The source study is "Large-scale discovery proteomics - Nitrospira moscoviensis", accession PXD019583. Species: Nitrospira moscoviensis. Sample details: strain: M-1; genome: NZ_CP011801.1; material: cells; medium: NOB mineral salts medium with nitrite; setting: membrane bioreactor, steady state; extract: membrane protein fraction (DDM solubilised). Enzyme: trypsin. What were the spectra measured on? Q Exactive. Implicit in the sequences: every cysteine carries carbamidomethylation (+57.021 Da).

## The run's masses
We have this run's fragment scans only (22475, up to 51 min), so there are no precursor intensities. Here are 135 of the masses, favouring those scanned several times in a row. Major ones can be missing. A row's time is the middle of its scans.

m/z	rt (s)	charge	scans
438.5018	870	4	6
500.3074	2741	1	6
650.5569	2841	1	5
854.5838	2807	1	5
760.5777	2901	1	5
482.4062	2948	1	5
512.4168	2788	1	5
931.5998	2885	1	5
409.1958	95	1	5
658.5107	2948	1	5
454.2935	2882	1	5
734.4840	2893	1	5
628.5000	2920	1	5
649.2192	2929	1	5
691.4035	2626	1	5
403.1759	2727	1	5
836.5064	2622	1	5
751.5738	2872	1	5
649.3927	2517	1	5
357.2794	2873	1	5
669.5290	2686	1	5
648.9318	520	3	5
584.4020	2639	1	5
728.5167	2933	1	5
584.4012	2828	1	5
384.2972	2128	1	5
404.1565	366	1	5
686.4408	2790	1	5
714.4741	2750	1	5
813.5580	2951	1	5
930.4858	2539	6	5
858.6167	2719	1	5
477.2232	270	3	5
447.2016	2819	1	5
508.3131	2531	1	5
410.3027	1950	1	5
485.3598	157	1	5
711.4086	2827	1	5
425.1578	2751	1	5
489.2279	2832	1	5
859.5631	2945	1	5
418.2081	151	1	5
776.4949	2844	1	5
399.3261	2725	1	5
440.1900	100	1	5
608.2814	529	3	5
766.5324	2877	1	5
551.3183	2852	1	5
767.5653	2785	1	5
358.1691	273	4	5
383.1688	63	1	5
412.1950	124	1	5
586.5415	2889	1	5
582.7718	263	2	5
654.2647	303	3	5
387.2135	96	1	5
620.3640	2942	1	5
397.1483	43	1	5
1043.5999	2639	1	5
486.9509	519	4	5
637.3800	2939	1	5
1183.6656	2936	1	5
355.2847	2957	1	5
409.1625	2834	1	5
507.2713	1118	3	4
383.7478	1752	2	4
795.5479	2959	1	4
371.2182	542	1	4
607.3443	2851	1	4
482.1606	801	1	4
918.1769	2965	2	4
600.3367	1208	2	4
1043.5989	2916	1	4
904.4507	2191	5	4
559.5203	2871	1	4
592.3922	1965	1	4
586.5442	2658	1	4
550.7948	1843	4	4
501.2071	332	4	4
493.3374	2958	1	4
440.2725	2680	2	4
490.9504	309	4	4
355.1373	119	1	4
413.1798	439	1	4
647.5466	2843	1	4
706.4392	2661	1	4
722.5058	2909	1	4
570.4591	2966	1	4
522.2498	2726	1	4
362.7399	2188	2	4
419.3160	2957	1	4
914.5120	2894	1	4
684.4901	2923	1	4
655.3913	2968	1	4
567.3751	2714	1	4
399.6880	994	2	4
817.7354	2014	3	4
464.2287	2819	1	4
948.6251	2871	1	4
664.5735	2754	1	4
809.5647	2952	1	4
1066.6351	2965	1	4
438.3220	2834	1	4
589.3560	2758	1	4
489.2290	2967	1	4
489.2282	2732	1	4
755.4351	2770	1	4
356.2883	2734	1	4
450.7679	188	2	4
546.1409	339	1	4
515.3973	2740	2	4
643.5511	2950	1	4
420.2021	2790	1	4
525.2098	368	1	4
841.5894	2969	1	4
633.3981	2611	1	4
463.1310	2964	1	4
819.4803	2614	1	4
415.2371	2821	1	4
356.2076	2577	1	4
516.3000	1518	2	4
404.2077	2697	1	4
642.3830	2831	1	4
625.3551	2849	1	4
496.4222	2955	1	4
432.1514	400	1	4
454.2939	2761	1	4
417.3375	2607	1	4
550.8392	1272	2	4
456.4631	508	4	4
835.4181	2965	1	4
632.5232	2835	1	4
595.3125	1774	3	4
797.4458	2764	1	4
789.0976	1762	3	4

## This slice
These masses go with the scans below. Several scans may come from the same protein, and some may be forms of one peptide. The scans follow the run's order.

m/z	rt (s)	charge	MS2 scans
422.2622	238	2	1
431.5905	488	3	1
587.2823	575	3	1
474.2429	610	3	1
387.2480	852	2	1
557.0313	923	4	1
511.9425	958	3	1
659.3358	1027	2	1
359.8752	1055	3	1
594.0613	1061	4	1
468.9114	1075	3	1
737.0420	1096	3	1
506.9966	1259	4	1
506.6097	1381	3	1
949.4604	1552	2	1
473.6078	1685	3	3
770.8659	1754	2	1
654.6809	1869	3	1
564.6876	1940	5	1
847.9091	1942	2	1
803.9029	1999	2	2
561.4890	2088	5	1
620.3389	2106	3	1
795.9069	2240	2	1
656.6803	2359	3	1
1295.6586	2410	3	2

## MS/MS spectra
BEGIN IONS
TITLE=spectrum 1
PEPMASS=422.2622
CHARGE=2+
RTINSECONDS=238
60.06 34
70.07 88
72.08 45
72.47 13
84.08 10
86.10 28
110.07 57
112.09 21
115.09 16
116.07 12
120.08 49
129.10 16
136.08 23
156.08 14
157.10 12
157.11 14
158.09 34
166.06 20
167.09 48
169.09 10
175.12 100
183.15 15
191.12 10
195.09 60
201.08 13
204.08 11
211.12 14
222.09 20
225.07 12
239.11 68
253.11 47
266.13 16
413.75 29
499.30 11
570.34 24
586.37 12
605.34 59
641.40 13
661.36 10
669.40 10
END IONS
Peaks accounted for: 72.08 = imm V | 86.10 = imm L/I | 112.09 = imm R-NH3 | 157.11 = y1-H2O | 158.09 = y1-NH3 | 175.12 = y1 | 413.75 = precursor-NH3²⁺ | 499.30 = b5 | 570.34 = b6 | 586.37 = y6 | 669.40 = b7
Shortlist:
1. RTGIAAVR (high)
Source protein: Pyruvate, phosphate dikinase (ppdK, A0A0K2GF53)

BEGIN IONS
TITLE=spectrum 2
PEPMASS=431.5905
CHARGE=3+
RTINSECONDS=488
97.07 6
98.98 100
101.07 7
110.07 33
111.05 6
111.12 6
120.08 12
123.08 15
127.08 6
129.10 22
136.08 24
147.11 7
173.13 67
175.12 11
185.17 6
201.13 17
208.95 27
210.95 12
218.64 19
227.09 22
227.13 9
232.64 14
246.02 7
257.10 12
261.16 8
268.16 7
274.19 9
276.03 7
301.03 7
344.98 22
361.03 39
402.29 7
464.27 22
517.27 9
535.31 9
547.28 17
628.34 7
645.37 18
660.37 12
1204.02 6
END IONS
Peaks accounted for: 110.07 = imm H | 129.10 = y1-H2O | 147.11 = y1 | 232.64 = b4²⁺ | 268.16 = b5²⁺ | 402.29 = y3 | 464.27 = b4 | 535.31 = b5 | 628.34 = y5-NH3 | 645.37 = y5
Shortlist:
1. LRGHALNEVRK (high)
Source protein: Toluene transporter subunit: ATP-binding component of ABC superfamily (yrbF, A0A0K2G874)

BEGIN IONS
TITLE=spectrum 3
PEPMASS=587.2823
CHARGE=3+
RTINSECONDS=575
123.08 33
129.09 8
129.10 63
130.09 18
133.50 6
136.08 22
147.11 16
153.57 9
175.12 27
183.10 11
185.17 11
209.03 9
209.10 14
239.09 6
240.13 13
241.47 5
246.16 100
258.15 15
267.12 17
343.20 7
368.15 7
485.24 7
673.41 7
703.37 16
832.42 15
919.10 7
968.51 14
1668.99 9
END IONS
Peaks accounted for: 175.12 = y1 | 240.13 = b2-H2O | 246.16 = y2 | 258.15 = b2 | 343.20 = int TQL | 485.24 = y8²⁺ | 703.37 = y6 | 832.42 = y7
Shortlist:
1. KEEM[+15.9949]GVTHETQLDAR (fairly high)
Source protein: Pyruvate, phosphate dikinase (ppdK, A0A0K2GF53)

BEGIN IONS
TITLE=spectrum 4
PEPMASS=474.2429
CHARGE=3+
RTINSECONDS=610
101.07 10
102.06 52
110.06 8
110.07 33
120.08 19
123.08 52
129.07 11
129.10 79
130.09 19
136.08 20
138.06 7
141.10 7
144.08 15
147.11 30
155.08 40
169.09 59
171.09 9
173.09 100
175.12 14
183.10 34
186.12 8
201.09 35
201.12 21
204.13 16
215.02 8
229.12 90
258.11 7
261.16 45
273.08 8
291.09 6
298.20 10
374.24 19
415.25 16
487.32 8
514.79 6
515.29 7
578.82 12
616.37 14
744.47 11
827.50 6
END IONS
Peaks accounted for: 102.06 = imm E | 129.10 = y1-H2O | 130.09 = y1-NH3 | 147.11 = y1 | 173.09 = a2 | 186.12 = y2-H2O | 201.09 = b2 | 204.13 = y2 | 258.11 = b3 | 261.16 = y3 | 374.24 = y4 | 487.32 = y5 | 616.37 = y6 | 744.47 = y7 | 827.50 = y8-CH4SO
Shortlist:
1. AEGASNM[+15.9949]KELLGGK (high)
Source protein: Pyruvate, phosphate dikinase (ppdK, A0A0K2GF53)

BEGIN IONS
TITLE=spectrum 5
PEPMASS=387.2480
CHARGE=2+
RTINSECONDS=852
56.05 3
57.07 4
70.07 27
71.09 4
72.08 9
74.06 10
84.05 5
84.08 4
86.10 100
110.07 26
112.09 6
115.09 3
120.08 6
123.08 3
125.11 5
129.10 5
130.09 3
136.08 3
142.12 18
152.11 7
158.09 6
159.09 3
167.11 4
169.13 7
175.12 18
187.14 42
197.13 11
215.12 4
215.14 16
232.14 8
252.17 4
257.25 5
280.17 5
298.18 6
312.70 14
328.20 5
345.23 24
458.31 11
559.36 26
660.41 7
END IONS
Peaks accounted for: 74.06 = imm T | 86.10 = imm L/I | 112.09 = imm R-NH3 | 158.09 = y1-NH3 | 175.12 = y1 | 187.14 = a2 | 197.13 = b2-H2O | 215.12 = y2-NH3 | 215.14 = b2 | 232.14 = y2 | 298.18 = b3-H2O | 328.20 = y3-NH3 | 345.23 = y3 | 458.31 = y4 | 559.36 = y5 | 660.41 = y6
Shortlist:
1. LTTIIGR (high)
Source protein: Toluene transporter subunit: ATP-binding component of ABC superfamily (yrbF, A0A0K2G874)

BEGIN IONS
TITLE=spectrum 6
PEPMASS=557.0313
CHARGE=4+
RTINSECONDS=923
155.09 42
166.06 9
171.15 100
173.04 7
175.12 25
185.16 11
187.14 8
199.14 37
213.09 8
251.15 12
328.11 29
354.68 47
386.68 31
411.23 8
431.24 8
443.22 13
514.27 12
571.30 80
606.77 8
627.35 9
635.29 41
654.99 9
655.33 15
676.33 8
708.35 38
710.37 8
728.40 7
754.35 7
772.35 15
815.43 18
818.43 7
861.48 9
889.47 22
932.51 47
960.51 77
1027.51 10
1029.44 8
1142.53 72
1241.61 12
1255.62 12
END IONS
Peaks accounted for: 171.15 = a2 | 175.12 = y1 | 199.14 = b2 | 328.11 = int PDD | 354.68 = y7-CH4SO²⁺ | 386.68 = y7²⁺ | 411.23 = y8-CH4SO²⁺ | 431.24 = y4 | 443.22 = y8²⁺ | 514.27 = y5-CH4SO | 571.30 = y6-CH4SO | 606.77 = y11²⁺ | 635.29 = y6 | 676.33 = y18³⁺ | 708.35 = y7-CH4SO | 772.35 = y7
Shortlist:
1. VVLVREETSPDDIHGM[+15.9949]NAAR (fairly high)
Source protein: Pyruvate, phosphate dikinase (ppdK, A0A0K2GF53)

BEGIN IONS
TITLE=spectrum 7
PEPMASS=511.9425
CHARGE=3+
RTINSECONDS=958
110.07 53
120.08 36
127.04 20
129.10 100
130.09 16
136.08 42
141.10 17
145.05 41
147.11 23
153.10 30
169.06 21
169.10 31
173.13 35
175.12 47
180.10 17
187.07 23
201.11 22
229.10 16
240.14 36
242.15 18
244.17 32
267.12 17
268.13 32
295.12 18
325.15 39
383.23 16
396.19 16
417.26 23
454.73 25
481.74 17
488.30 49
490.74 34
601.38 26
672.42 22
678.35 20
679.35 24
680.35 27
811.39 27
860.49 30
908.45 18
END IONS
Peaks accounted for: 129.10 = y1-H2O | 130.09 = y1-NH3 | 147.11 = y1 | 169.06 = b2-H2O | 187.07 = b2 | 242.15 = int GAL | 268.13 = b3-H2O | 325.15 = b4-H2O | 396.19 = b5-H2O | 417.26 = y4 | 488.30 = y5 | 601.38 = y6 | 672.42 = y7 | 860.49 = y9
Shortlist:
1. EGVGALM[+15.9949]STAIAGGRK (fairly high)
Source protein: Pyruvate, phosphate dikinase (ppdK, A0A0K2GF53)

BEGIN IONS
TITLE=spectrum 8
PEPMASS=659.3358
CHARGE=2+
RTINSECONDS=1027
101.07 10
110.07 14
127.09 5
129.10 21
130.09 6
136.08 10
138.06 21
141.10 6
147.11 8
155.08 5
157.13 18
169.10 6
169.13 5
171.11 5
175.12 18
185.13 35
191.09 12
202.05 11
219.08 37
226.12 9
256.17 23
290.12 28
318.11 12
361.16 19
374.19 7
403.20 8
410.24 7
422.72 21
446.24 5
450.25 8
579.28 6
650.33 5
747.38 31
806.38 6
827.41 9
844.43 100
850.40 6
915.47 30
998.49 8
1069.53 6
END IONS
Peaks accounted for: 101.07 = imm Q | 141.10 = int AP-CO | 157.13 = a2 | 169.10 = int AP | 175.12 = y1 | 185.13 = b2 | 191.09 = int AM[+15.9949]-CO | 219.08 = int AM[+15.9949] | 256.17 = b3 | 290.12 = int AAM[+15.9949] | 361.16 = int AAM[+15.9949]A | 374.19 = y6²⁺ | 403.20 = b4 | 410.24 = b5-CH4SO | 422.72 = y7²⁺ | 450.25 = y3 | 579.28 = y4 | 650.33 = y5 | 747.38 = y6 | 827.41 = y7-NH3 | 844.43 = y7 | 915.47 = y8
Shortlist:
1. IAAM[+15.9949]APPAEFQR (high)
Source protein: Toluene transporter subunit: ATP-binding component of ABC superfamily (yrbF, A0A0K2G874)

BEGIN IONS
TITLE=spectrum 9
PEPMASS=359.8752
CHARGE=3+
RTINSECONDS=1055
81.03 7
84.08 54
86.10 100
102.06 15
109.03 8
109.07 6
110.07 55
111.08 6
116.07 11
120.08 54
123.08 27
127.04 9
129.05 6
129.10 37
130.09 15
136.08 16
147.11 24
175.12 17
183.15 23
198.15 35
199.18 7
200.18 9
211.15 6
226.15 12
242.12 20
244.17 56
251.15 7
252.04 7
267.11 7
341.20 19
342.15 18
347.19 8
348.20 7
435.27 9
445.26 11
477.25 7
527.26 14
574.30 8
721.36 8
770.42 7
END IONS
Peaks accounted for: 84.08 = imm K-NH3 | 86.10 = imm L/I | 102.06 = imm E | 110.07 = imm H | 120.08 = imm F | 129.10 = y1-H2O | 130.09 = y1-NH3 | 147.11 = y1 | 183.15 = int PL-CO | 211.15 = int PL | 226.15 = y2-H2O | 244.17 = y2 | 251.15 = int LH | 267.11 = int HE | 348.20 = int PLH | 445.26 = b4 | 477.25 = int PLHE | 527.26 = int LHEF | 574.30 = b5 | 721.36 = b6 | 770.42 = y6
Shortlist:
1. PPLHEFLPK (high)
Source protein: Pyruvate, phosphate dikinase (ppdK, A0A0K2GF53)

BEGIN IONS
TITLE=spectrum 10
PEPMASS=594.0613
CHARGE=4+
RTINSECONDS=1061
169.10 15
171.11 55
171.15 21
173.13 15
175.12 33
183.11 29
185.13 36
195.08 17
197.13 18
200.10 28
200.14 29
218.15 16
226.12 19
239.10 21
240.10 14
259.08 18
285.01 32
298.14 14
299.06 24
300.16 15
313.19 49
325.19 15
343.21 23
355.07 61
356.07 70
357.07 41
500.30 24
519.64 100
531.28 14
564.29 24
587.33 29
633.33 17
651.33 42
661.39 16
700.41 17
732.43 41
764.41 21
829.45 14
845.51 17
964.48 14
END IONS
Peaks accounted for: 185.13 = b2 | 313.19 = b3 | 500.30 = y5-CH4SO | 531.28 = y10²⁺ | 564.29 = y5 | 587.33 = y6-CH4SO | 651.33 = y6 | 764.41 = y7 | 829.45 = y8-CH4SO | 964.48 = y9
Shortlist:
1. LAQVGLGGM[+15.9949]GHKFPAELSGGM[+15.9949]RK (fairly high)
Source protein: Toluene transporter subunit: ATP-binding component of ABC superfamily (yrbF, A0A0K2G874)

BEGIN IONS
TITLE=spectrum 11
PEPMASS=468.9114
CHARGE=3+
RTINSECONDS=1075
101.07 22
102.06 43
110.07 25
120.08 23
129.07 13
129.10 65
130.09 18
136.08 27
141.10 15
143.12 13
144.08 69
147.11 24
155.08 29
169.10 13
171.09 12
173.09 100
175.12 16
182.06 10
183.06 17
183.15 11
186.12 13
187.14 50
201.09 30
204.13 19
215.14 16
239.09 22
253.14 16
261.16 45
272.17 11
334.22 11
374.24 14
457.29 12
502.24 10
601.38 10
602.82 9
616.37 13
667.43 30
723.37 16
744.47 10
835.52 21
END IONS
Against scan 4, this peptide measures about 15.99 Da lighter. Shared peaks include that scan's b2, y1, y2, y3, y4, y6 and y7.
Peaks accounted for: 102.06 = imm E | 129.10 = y1-H2O | 130.09 = y1-NH3 | 147.11 = y1 | 173.09 = a2 | 186.12 = y2-H2O | 201.09 = b2 | 204.13 = y2 | 261.16 = y3 | 374.24 = y4 | 602.82 = y12²⁺ | 616.37 = y6 | 744.47 = y7
Shortlist:
1. AEGASNMKELLGGK (high)
Source protein: Pyruvate, phosphate dikinase (ppdK, A0A0K2GF53)

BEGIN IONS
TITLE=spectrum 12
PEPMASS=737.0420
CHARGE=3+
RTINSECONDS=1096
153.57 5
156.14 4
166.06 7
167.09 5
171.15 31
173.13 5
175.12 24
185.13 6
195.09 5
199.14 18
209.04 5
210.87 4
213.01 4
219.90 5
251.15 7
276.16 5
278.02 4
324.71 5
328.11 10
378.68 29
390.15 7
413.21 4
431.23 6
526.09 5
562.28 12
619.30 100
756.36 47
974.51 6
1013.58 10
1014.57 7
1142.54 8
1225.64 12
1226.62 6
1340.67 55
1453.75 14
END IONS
Against scan 6, the neutral mass is about 15.99 Da lighter. Recurring here: that scan's b2, y1 and y4. Shifted by that mass, divided by the ion's charge: that scan's y6 to 619.30, y7 to 756.36, y7²⁺ to 378.68.
Peaks accounted for: 167.09 = int HG-CO | 171.15 = a2 | 175.12 = y1 | 195.09 = int HG | 199.14 = b2 | 251.15 = int IH | 328.11 = int PDD | 378.68 = y7²⁺ | 431.23 = y4 | 562.28 = y5 | 619.30 = y6 | 756.36 = y7 | 1225.64 = b11 | 1340.67 = b12 | 1453.75 = b13
Shortlist:
1. VVLVREETSPDDIHGMNAAR (fairly high)
Source protein: Pyruvate, phosphate dikinase (ppdK, A0A0K2GF53)

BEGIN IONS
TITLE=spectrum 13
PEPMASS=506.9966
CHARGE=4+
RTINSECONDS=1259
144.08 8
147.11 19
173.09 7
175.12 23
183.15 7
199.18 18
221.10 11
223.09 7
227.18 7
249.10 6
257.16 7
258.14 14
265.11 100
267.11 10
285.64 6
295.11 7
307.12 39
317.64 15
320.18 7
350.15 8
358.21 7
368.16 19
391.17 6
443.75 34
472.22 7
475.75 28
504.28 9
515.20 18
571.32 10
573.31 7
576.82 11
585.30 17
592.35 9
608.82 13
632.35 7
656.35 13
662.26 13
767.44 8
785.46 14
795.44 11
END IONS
Peaks accounted for: 147.11 = y1 | 249.10 = b4-H2O²⁺ | 257.16 = y2-H2O | 258.14 = y2-NH3 | 350.15 = b3-H2O | 358.21 = y3-CH4SO | 368.16 = b3 | 472.22 = int AEDR | 515.20 = b4 | 573.31 = y9²⁺ | 576.82 = y10-CH4SO²⁺ | 608.82 = y10²⁺ | 632.35 = y5 | 662.26 = b5
Shortlist:
1. TEHM[+15.9949]FFAEDRIPIM[+15.9949]QK (fairly high)
Source protein: Pyruvate, phosphate dikinase (ppdK, A0A0K2GF53)

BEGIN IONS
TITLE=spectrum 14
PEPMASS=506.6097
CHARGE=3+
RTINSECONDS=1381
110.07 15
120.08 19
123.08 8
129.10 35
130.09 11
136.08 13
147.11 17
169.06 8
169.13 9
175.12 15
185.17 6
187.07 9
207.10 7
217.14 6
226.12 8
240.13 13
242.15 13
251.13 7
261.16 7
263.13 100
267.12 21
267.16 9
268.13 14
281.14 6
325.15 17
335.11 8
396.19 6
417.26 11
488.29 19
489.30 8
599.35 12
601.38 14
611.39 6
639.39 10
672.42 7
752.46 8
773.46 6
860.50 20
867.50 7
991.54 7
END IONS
Compared with scan 7, this peptide measures about 16.00 Da lighter. The peaks in common include that scan's b2, y1, y4, y5, y6, y7 and y9.
Peaks accounted for: 129.10 = y1-H2O | 130.09 = y1-NH3 | 147.11 = y1 | 169.06 = b2-H2O | 187.07 = b2 | 242.15 = int GAL | 268.13 = b3-H2O | 325.15 = b4-H2O | 396.19 = b5-H2O | 417.26 = y4 | 488.29 = y5 | 601.38 = y6 | 672.42 = y7 | 773.46 = y8 | 860.50 = y9 | 991.54 = y10
Shortlist:
1. EGVGALMSTAIAGGRK (high)
Source protein: Pyruvate, phosphate dikinase (ppdK, A0A0K2GF53)

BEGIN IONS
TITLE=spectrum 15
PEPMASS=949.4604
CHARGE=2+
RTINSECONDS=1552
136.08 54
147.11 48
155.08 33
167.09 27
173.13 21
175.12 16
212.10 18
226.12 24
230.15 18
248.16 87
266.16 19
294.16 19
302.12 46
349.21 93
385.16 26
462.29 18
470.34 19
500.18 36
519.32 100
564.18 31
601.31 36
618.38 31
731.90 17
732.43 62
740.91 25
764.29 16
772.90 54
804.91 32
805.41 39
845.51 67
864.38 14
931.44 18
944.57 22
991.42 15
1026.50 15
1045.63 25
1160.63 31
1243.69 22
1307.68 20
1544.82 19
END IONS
Peaks accounted for: 147.11 = y1 | 155.08 = int PG | 230.15 = y2-H2O | 248.16 = y2 | 302.12 = int PGM[+15.9949] | 349.21 = y3 | 462.29 = y4 | 519.32 = y5 | 564.18 = int PGM[+15.9949]M[+15.9949]D | 618.38 = y6 | 732.43 = y7 | 772.90 = y15-CH4SO²⁺ | 804.91 = y15²⁺ | 805.41 = y15²⁺ M+1 | 845.51 = y8 | 944.57 = y9 | 1045.63 = y10 | 1243.69 = y12-CH4SO | 1307.68 = y12
Shortlist:
1. ASMPGM[+15.9949]M[+15.9949]DTVLNVGLTTK (high)
Source protein: Pyruvate, phosphate dikinase (ppdK, A0A0K2GF53)

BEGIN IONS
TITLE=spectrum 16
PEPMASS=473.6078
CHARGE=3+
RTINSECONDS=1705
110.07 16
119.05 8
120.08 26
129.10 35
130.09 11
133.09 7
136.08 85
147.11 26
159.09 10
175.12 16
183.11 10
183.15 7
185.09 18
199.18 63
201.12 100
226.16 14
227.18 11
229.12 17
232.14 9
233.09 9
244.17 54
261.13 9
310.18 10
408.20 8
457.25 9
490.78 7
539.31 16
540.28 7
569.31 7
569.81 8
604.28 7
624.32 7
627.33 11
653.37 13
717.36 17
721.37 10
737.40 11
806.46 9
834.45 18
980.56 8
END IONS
Peaks accounted for: 110.07 = imm H | 120.08 = imm F | 129.10 = y1-H2O | 130.09 = y1-NH3 | 147.11 = y1 | 199.18 = a2 | 226.16 = y2-H2O | 227.18 = b2 | 244.17 = y2 | 490.78 = y8²⁺ | 539.31 = y9²⁺ | 624.32 = int PLHEF | 653.37 = y11²⁺ | 721.37 = int PPLHEF | 737.40 = int PLHEFL | 980.56 = y8
Shortlist:
1. LLDPPLHEFLPK (high)
Source protein: Pyruvate, phosphate dikinase (ppdK, A0A0K2GF53)

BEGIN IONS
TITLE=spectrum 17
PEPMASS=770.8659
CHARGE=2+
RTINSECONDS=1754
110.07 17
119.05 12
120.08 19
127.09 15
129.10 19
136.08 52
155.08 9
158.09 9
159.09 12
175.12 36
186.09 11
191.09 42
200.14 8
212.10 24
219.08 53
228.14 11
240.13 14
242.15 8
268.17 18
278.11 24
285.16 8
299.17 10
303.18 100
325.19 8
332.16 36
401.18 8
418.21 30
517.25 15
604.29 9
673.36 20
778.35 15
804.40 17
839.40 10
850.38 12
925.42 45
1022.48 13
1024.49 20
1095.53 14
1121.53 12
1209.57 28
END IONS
Peaks accounted for: 120.08 = imm F | 155.08 = b2-CH4SO | 158.09 = y1-NH3 | 159.09 = imm W | 175.12 = y1 | 186.09 = int NA | 191.09 = a2 | 200.14 = int IN-CO | 219.08 = b2 | 228.14 = int IN | 268.17 = b3-CH4SO | 285.16 = int NAV | 299.17 = int AIN | 303.18 = y3 | 332.16 = b3 | 401.18 = y4-NH3 | 418.21 = y4 | 517.25 = b5 | 604.29 = y5 | 778.35 = y7 | 925.42 = y8 | 1024.49 = y9 | 1095.53 = y10 | 1209.57 = y11
Shortlist:
1. M[+15.9949]AINAVFSSWN[+0.9840]GAR (high)
Source protein: Pyruvate, phosphate dikinase (ppdK, A0A0K2GF53)

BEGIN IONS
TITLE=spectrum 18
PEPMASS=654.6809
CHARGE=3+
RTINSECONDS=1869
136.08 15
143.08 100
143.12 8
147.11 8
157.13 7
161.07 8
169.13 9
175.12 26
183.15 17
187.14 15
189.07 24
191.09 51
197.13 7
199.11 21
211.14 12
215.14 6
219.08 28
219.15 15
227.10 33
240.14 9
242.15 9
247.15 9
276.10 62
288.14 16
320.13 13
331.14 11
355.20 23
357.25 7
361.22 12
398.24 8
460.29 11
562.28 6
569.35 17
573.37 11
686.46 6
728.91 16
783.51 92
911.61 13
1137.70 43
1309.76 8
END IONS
Peaks accounted for: 161.07 = int MG-CO | 175.12 = y1 | 183.15 = int PL-CO | 189.07 = int MG | 191.09 = a2 | 199.11 = int PE-CO | 211.14 = int PL | 219.08 = b2 | 219.15 = int VF-CO | 227.10 = int PE | 247.15 = int VF | 276.10 = b3 | 288.14 = int GMV | 320.13 = int FGD | 355.20 = int PEK | 361.22 = y3 | 460.29 = y4 | 569.35 = y10²⁺ | 573.37 = y5 | 686.46 = y6 | 728.91 = y13²⁺ | 783.51 = y7 | 911.61 = y8 | 1137.70 = y10 | 1309.76 = y12
Shortlist:
1. SMGMVFGDPEKPLLVSVR (high)
Source protein: Pyruvate, phosphate dikinase (ppdK, A0A0K2GF53)

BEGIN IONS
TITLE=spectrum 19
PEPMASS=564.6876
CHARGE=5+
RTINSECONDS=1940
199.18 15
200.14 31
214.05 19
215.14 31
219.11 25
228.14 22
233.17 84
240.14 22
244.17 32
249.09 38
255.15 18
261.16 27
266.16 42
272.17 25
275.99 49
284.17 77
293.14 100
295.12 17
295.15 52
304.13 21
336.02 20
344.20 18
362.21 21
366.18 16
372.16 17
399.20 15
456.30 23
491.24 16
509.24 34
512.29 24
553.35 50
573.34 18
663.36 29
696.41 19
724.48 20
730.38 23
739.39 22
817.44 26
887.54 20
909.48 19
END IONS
Peaks accounted for: 233.17 = a2 | 261.16 = b2 | 266.16 = y2-H2O | 284.17 = y2 | 304.13 = int VM[+15.9949]G | 344.20 = b3-H2O | 362.21 = b3 | 366.18 = int LDH | 399.20 = y3 | 491.24 = b4-H2O | 509.24 = b4 | 512.29 = y4 | 696.41 = y6 | 730.38 = y12-H2O²⁺ | 739.39 = y12²⁺ | 817.44 = y14²⁺
Shortlist:
1. FITM[+15.9949]FGNIVM[+15.9949]GVPRDHFEAILDHK (fairly high)
Source protein: Pyruvate, phosphate dikinase (ppdK, A0A0K2GF53)

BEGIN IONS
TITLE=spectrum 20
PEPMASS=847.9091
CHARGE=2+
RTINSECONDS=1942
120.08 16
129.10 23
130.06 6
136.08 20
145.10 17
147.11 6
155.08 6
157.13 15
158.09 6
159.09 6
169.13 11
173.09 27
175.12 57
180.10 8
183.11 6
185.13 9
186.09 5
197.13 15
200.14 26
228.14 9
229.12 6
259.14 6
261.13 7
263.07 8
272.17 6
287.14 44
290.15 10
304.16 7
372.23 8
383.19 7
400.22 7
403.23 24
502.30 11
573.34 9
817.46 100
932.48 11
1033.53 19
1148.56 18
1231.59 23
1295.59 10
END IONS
Peaks accounted for: 120.08 = imm F | 145.10 = a2 | 155.08 = b2-H2O | 158.09 = y1-NH3 | 173.09 = b2 | 175.12 = y1 | 186.09 = int AN | 200.14 = int NI-CO | 228.14 = int NI | 229.12 = int LD | 259.14 = a3 | 261.13 = int IM[+15.9949] | 263.07 = int M[+15.9949]D | 287.14 = b3 | 290.15 = y2 | 372.23 = a4 | 383.19 = b4-NH3 | 400.22 = b4 | 403.23 = y3 | 502.30 = y4 | 573.34 = y5 | 817.46 = y7 | 932.48 = y8 | 1033.53 = y9 | 1148.56 = y10 | 1231.59 = y11-CH4SO | 1295.59 = y11
Shortlist:
1. TANIM[+15.9949]DTDPFAVLDR (high)
Source protein: Pyruvate, phosphate dikinase (ppdK, A0A0K2GF53)

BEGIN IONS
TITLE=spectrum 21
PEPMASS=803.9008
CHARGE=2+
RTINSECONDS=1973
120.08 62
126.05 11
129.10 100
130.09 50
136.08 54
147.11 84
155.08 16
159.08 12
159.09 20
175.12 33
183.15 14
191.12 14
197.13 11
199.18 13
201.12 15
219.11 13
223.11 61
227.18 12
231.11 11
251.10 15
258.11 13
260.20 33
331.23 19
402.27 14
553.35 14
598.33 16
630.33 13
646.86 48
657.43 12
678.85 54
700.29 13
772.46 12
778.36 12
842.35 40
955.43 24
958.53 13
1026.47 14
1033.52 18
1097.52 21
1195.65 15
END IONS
Peaks accounted for: 129.10 = y1-H2O | 130.09 = y1-NH3 | 136.08 = imm Y | 147.11 = y1 | 155.08 = int PG | 159.09 = imm W | 223.11 = a2 | 251.10 = b2 | 258.11 = int DAA | 260.20 = y2 | 331.23 = y3 | 402.27 = y4 | 598.33 = y12-CH4SO²⁺ | 630.33 = y12²⁺ | 646.86 = y13-CH4SO²⁺ | 657.43 = y7 | 678.85 = y13²⁺ | 772.46 = y8 | 958.53 = y9 | 1195.65 = y12-CH4SO
Shortlist:
1. SYPPGM[+15.9949]WDAALAALK (high)
Source protein: Pyruvate, phosphate dikinase (ppdK, A0A0K2GF53)

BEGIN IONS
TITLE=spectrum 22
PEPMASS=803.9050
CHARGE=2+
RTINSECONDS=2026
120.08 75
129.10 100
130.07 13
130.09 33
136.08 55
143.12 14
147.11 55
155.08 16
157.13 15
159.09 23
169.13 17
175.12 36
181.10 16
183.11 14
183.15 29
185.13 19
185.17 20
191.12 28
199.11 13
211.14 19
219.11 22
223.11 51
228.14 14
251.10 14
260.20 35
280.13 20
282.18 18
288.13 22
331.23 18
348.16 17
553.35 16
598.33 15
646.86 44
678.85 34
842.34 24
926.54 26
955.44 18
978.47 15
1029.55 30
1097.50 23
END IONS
Same precursor as scan 21. Recurring here: that scan's b2, y1, y2, y3 and y13²⁺.
Peaks accounted for: 129.10 = y1-H2O | 130.09 = y1-NH3 | 136.08 = imm Y | 147.11 = y1 | 159.09 = imm W | 223.11 = a2 | 251.10 = b2 | 260.20 = y2 | 331.23 = y3 | 348.16 = b3 | 646.86 = y13-CH4SO²⁺ | 678.85 = y13²⁺
Shortlist:
1. SYPPGM[+15.9949]WDAALAALK (fairly high)
Source protein: Pyruvate, phosphate dikinase (ppdK, A0A0K2GF53)

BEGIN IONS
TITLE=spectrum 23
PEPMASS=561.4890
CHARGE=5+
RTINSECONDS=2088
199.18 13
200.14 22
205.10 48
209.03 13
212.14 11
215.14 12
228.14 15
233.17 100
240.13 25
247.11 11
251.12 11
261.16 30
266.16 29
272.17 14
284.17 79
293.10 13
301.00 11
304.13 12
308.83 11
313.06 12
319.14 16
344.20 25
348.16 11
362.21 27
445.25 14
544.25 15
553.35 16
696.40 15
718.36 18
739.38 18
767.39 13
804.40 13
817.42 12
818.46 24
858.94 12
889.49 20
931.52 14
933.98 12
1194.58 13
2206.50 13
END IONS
Compared with scan 19, the neutral mass is about 15.99 Da lighter. Shared peaks include scan 19's b2, b3, y2, y6, y12²⁺ and y14²⁺.
Peaks accounted for: 233.17 = a2 | 261.16 = b2 | 266.16 = y2-H2O | 284.17 = y2 | 304.13 = int VM[+15.9949]G | 319.14 = int FGN | 344.20 = b3-H2O | 348.16 = int FEA | 362.21 = b3 | 696.40 = y6 | 739.38 = y12²⁺ | 817.42 = y14²⁺
Shortlist:
1. FITMFGNIVM[+15.9949]GVPRDHFEAILDHK (medium)
2. FITM[+15.9949]FGNIVMGVPRDHFEAILDHK (very low)
Source protein: Pyruvate, phosphate dikinase (ppdK, A0A0K2GF53)

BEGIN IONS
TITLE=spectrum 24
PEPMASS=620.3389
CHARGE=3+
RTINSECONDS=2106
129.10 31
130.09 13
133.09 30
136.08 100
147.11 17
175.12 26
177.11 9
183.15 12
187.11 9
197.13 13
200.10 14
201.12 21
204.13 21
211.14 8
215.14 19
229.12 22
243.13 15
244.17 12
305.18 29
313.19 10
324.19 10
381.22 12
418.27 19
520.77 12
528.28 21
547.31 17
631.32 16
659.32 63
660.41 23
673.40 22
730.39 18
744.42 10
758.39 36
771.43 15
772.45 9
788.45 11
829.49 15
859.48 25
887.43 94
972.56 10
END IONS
Peaks accounted for: 129.10 = y1-H2O | 130.09 = y1-NH3 | 147.11 = y1 | 187.11 = y2-NH3 | 197.13 = int LT-H2O | 200.10 = int AQ | 201.12 = y4-NH3²⁺ | 204.13 = y2 | 215.14 = int LT | 229.12 = int VE | 243.13 = int EL | 305.18 = y3 | 313.19 = int IAQ | 418.27 = y4 | 528.28 = b4 | 547.31 = y5 | 631.32 = a5 | 659.32 = b5 | 730.39 = a6 | 758.39 = b6 | 771.43 = y7-NH3 | 788.45 = y7 | 887.43 = b7
Shortlist:
1. REELMVEIAQLELTGK (high)
Source protein: Pyruvate, phosphate dikinase (ppdK, A0A0K2GF53)

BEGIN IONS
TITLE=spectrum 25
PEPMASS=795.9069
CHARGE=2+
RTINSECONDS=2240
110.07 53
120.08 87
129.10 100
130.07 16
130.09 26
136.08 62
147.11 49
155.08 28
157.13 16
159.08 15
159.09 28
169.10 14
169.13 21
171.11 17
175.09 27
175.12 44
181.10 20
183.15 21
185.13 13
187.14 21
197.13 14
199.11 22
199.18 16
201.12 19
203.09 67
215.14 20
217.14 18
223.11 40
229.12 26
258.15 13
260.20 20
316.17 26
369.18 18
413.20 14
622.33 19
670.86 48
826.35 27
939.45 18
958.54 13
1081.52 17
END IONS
Against scan 21, this peptide measures about 15.99 Da lighter. Recurring here: scan 21's y1, y2 and y9. Shifted by that mass, divided by the ion's charge: that scan's y12²⁺ to 622.33, y13²⁺ to 670.86.
Peaks accounted for: 129.10 = y1-H2O | 130.09 = y1-NH3 | 136.08 = imm Y | 147.11 = y1 | 159.09 = imm W | 223.11 = a2 | 260.20 = y2 | 622.33 = y12²⁺ | 670.86 = y13²⁺ | 958.54 = y9
Shortlist:
1. SYPPGMWDAALAALK (fairly high)
Source protein: Pyruvate, phosphate dikinase (ppdK, A0A0K2GF53)

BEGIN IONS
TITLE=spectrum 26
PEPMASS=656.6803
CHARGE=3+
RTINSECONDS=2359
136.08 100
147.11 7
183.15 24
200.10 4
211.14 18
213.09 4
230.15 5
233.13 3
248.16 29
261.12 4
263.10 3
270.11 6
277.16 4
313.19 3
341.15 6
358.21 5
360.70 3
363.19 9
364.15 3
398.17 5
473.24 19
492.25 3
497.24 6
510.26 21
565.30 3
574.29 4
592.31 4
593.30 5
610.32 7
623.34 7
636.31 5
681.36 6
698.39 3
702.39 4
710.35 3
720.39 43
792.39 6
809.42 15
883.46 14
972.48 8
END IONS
Peaks accounted for: 136.08 = imm Y | 147.11 = y1 | 183.15 = int PI-CO | 200.10 = int AQ | 211.14 = int PI | 213.09 = int PD | 230.15 = y2-H2O | 233.13 = int YP-CO | 248.16 = y2 | 261.12 = int YP | 263.10 = int FD | 270.11 = int GPD | 277.16 = int YL | 313.19 = int QLA | 341.15 = int PDQ | 358.21 = int PIF | 360.70 = y6²⁺ | 363.19 = y3 | 364.15 = int FDT | 398.17 = int GPDQ | 473.24 = int PIFD | 492.25 = y4-H2O | 497.24 = b5 | 510.26 = y4 | 574.29 = int PIFDT | 592.31 = b6-H2O | 593.30 = b6-NH3 | 610.32 = b6 | 623.34 = y5 | 681.36 = b7 | 702.39 = y6-H2O | 720.39 = y6 | 792.39 = b8-NH3 | 809.42 = b8 | 883.46 = y7 | 972.48 = b9
Shortlist:
1. VGPDQLAQYLYPIFDTK (high)
Source protein: Pyruvate, phosphate dikinase (ppdK, A0A0K2GF53)

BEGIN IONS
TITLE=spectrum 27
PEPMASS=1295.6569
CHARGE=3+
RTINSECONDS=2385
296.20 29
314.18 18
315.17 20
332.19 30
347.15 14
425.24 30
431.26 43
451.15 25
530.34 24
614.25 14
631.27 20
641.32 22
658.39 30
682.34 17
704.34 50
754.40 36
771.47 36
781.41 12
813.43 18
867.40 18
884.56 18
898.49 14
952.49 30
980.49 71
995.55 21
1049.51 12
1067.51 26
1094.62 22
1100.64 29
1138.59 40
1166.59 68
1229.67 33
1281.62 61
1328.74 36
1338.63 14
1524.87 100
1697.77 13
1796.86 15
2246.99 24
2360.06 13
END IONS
Peaks accounted for: 296.20 = int PVV | 314.18 = y3-H2O | 315.17 = y3-NH3 | 332.19 = y3 | 425.24 = int DIPV | 431.26 = y4 | 451.15 = int YDGD | 530.34 = y5 | 658.39 = y6 | 704.34 = b6 | 771.47 = y7 | 867.40 = b7 | 884.56 = y8 | 952.49 = a8 | 980.49 = b8 | 1049.51 = b9-H2O | 1067.51 = b9 | 1100.64 = y10 | 1138.59 = a10 | 1166.59 = b10 | 1229.67 = y11 | 1281.62 = b11 | 1328.74 = y12 | 1338.63 = b12 | 1524.87 = y14 | 1697.77 = b16 | 1796.86 = b17 | 2246.99 = b21 | 2360.06 = b22
Shortlist:
1. VFREGDYISVN[+0.9840]GSTGNVYDGDIPVVESEIIQVVQGK via the M+1 peak (fairly high)
Source protein: Pyruvate, phosphate dikinase (ppdK, A0A0K2GF53)

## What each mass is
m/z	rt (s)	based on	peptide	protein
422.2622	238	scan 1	RTGIAAVR	ppdK
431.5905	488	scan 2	LRGHALNEVRK	yrbF
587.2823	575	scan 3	KEEM[+15.9949]GVTHETQLDAR	ppdK
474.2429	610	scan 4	AEGASNM[+15.9949]KELLGGK	ppdK
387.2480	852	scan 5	LTTIIGR	yrbF
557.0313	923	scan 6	VVLVREETSPDDIHGM[+15.9949]NAAR	ppdK
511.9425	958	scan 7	EGVGALM[+15.9949]STAIAGGRK	ppdK
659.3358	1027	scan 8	IAAM[+15.9949]APPAEFQR	yrbF
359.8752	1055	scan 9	PPLHEFLPK	ppdK
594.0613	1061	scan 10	LAQVGLGGM[+15.9949]GHKFPAELSGGM[+15.9949]RK	yrbF
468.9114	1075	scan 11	AEGASNMKELLGGK	ppdK
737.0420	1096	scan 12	VVLVREETSPDDIHGMNAAR	ppdK
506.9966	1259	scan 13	TEHM[+15.9949]FFAEDRIPIM[+15.9949]QK	ppdK
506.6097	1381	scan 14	EGVGALMSTAIAGGRK	ppdK
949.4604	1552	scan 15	ASMPGM[+15.9949]M[+15.9949]DTVLNVGLTTK	ppdK
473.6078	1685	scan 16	LLDPPLHEFLPK	ppdK
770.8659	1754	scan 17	M[+15.9949]AINAVFSSWN[+0.9840]GAR	ppdK
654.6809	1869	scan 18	SMGMVFGDPEKPLLVSVR	ppdK
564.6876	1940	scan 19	FITM[+15.9949]FGNIVM[+15.9949]GVPRDHFEAILDHK	ppdK
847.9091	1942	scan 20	TANIM[+15.9949]DTDPFAVLDR	ppdK
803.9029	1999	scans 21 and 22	SYPPGM[+15.9949]WDAALAALK	ppdK
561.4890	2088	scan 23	FITMFGNIVM[+15.9949]GVPRDHFEAILDHK (site uncertain)	ppdK
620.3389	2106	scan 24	REELMVEIAQLELTGK	ppdK
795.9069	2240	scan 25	SYPPGMWDAALAALK	ppdK
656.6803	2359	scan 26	VGPDQLAQYLYPIFDTK	ppdK
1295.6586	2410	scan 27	VFREGDYISVN[+0.9840]GSTGNVYDGDIPVVESEIIQVVQGK via the M+1 peak	ppdK

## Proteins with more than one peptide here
- Scans 1, 3, 4, 6, 7, 9, 11, 12, 13, 14, 15, 16, 17, 18, 19, 20, 21, 22, 23, 24, 25, 26 and 27: 17 peptides of Pyruvate, phosphate dikinase (ppdK, A0A0K2GF53). These scans cover residues 14-27, 61-75, 80-97, 102-119, 141-179, 210-223, 345-352, 372-388, 428-447, 492-527, 580-595, 636-663 and 816-846 of its 935 residues.
- Scans 2, 5, 8 and 10: 4 peptides of Toluene transporter subunit: ATP-binding component of ABC superfamily (yrbF, A0A0K2G874). These scans cover residues 29-35, 68-78, 122-144 and 216-227 of its 252 residues.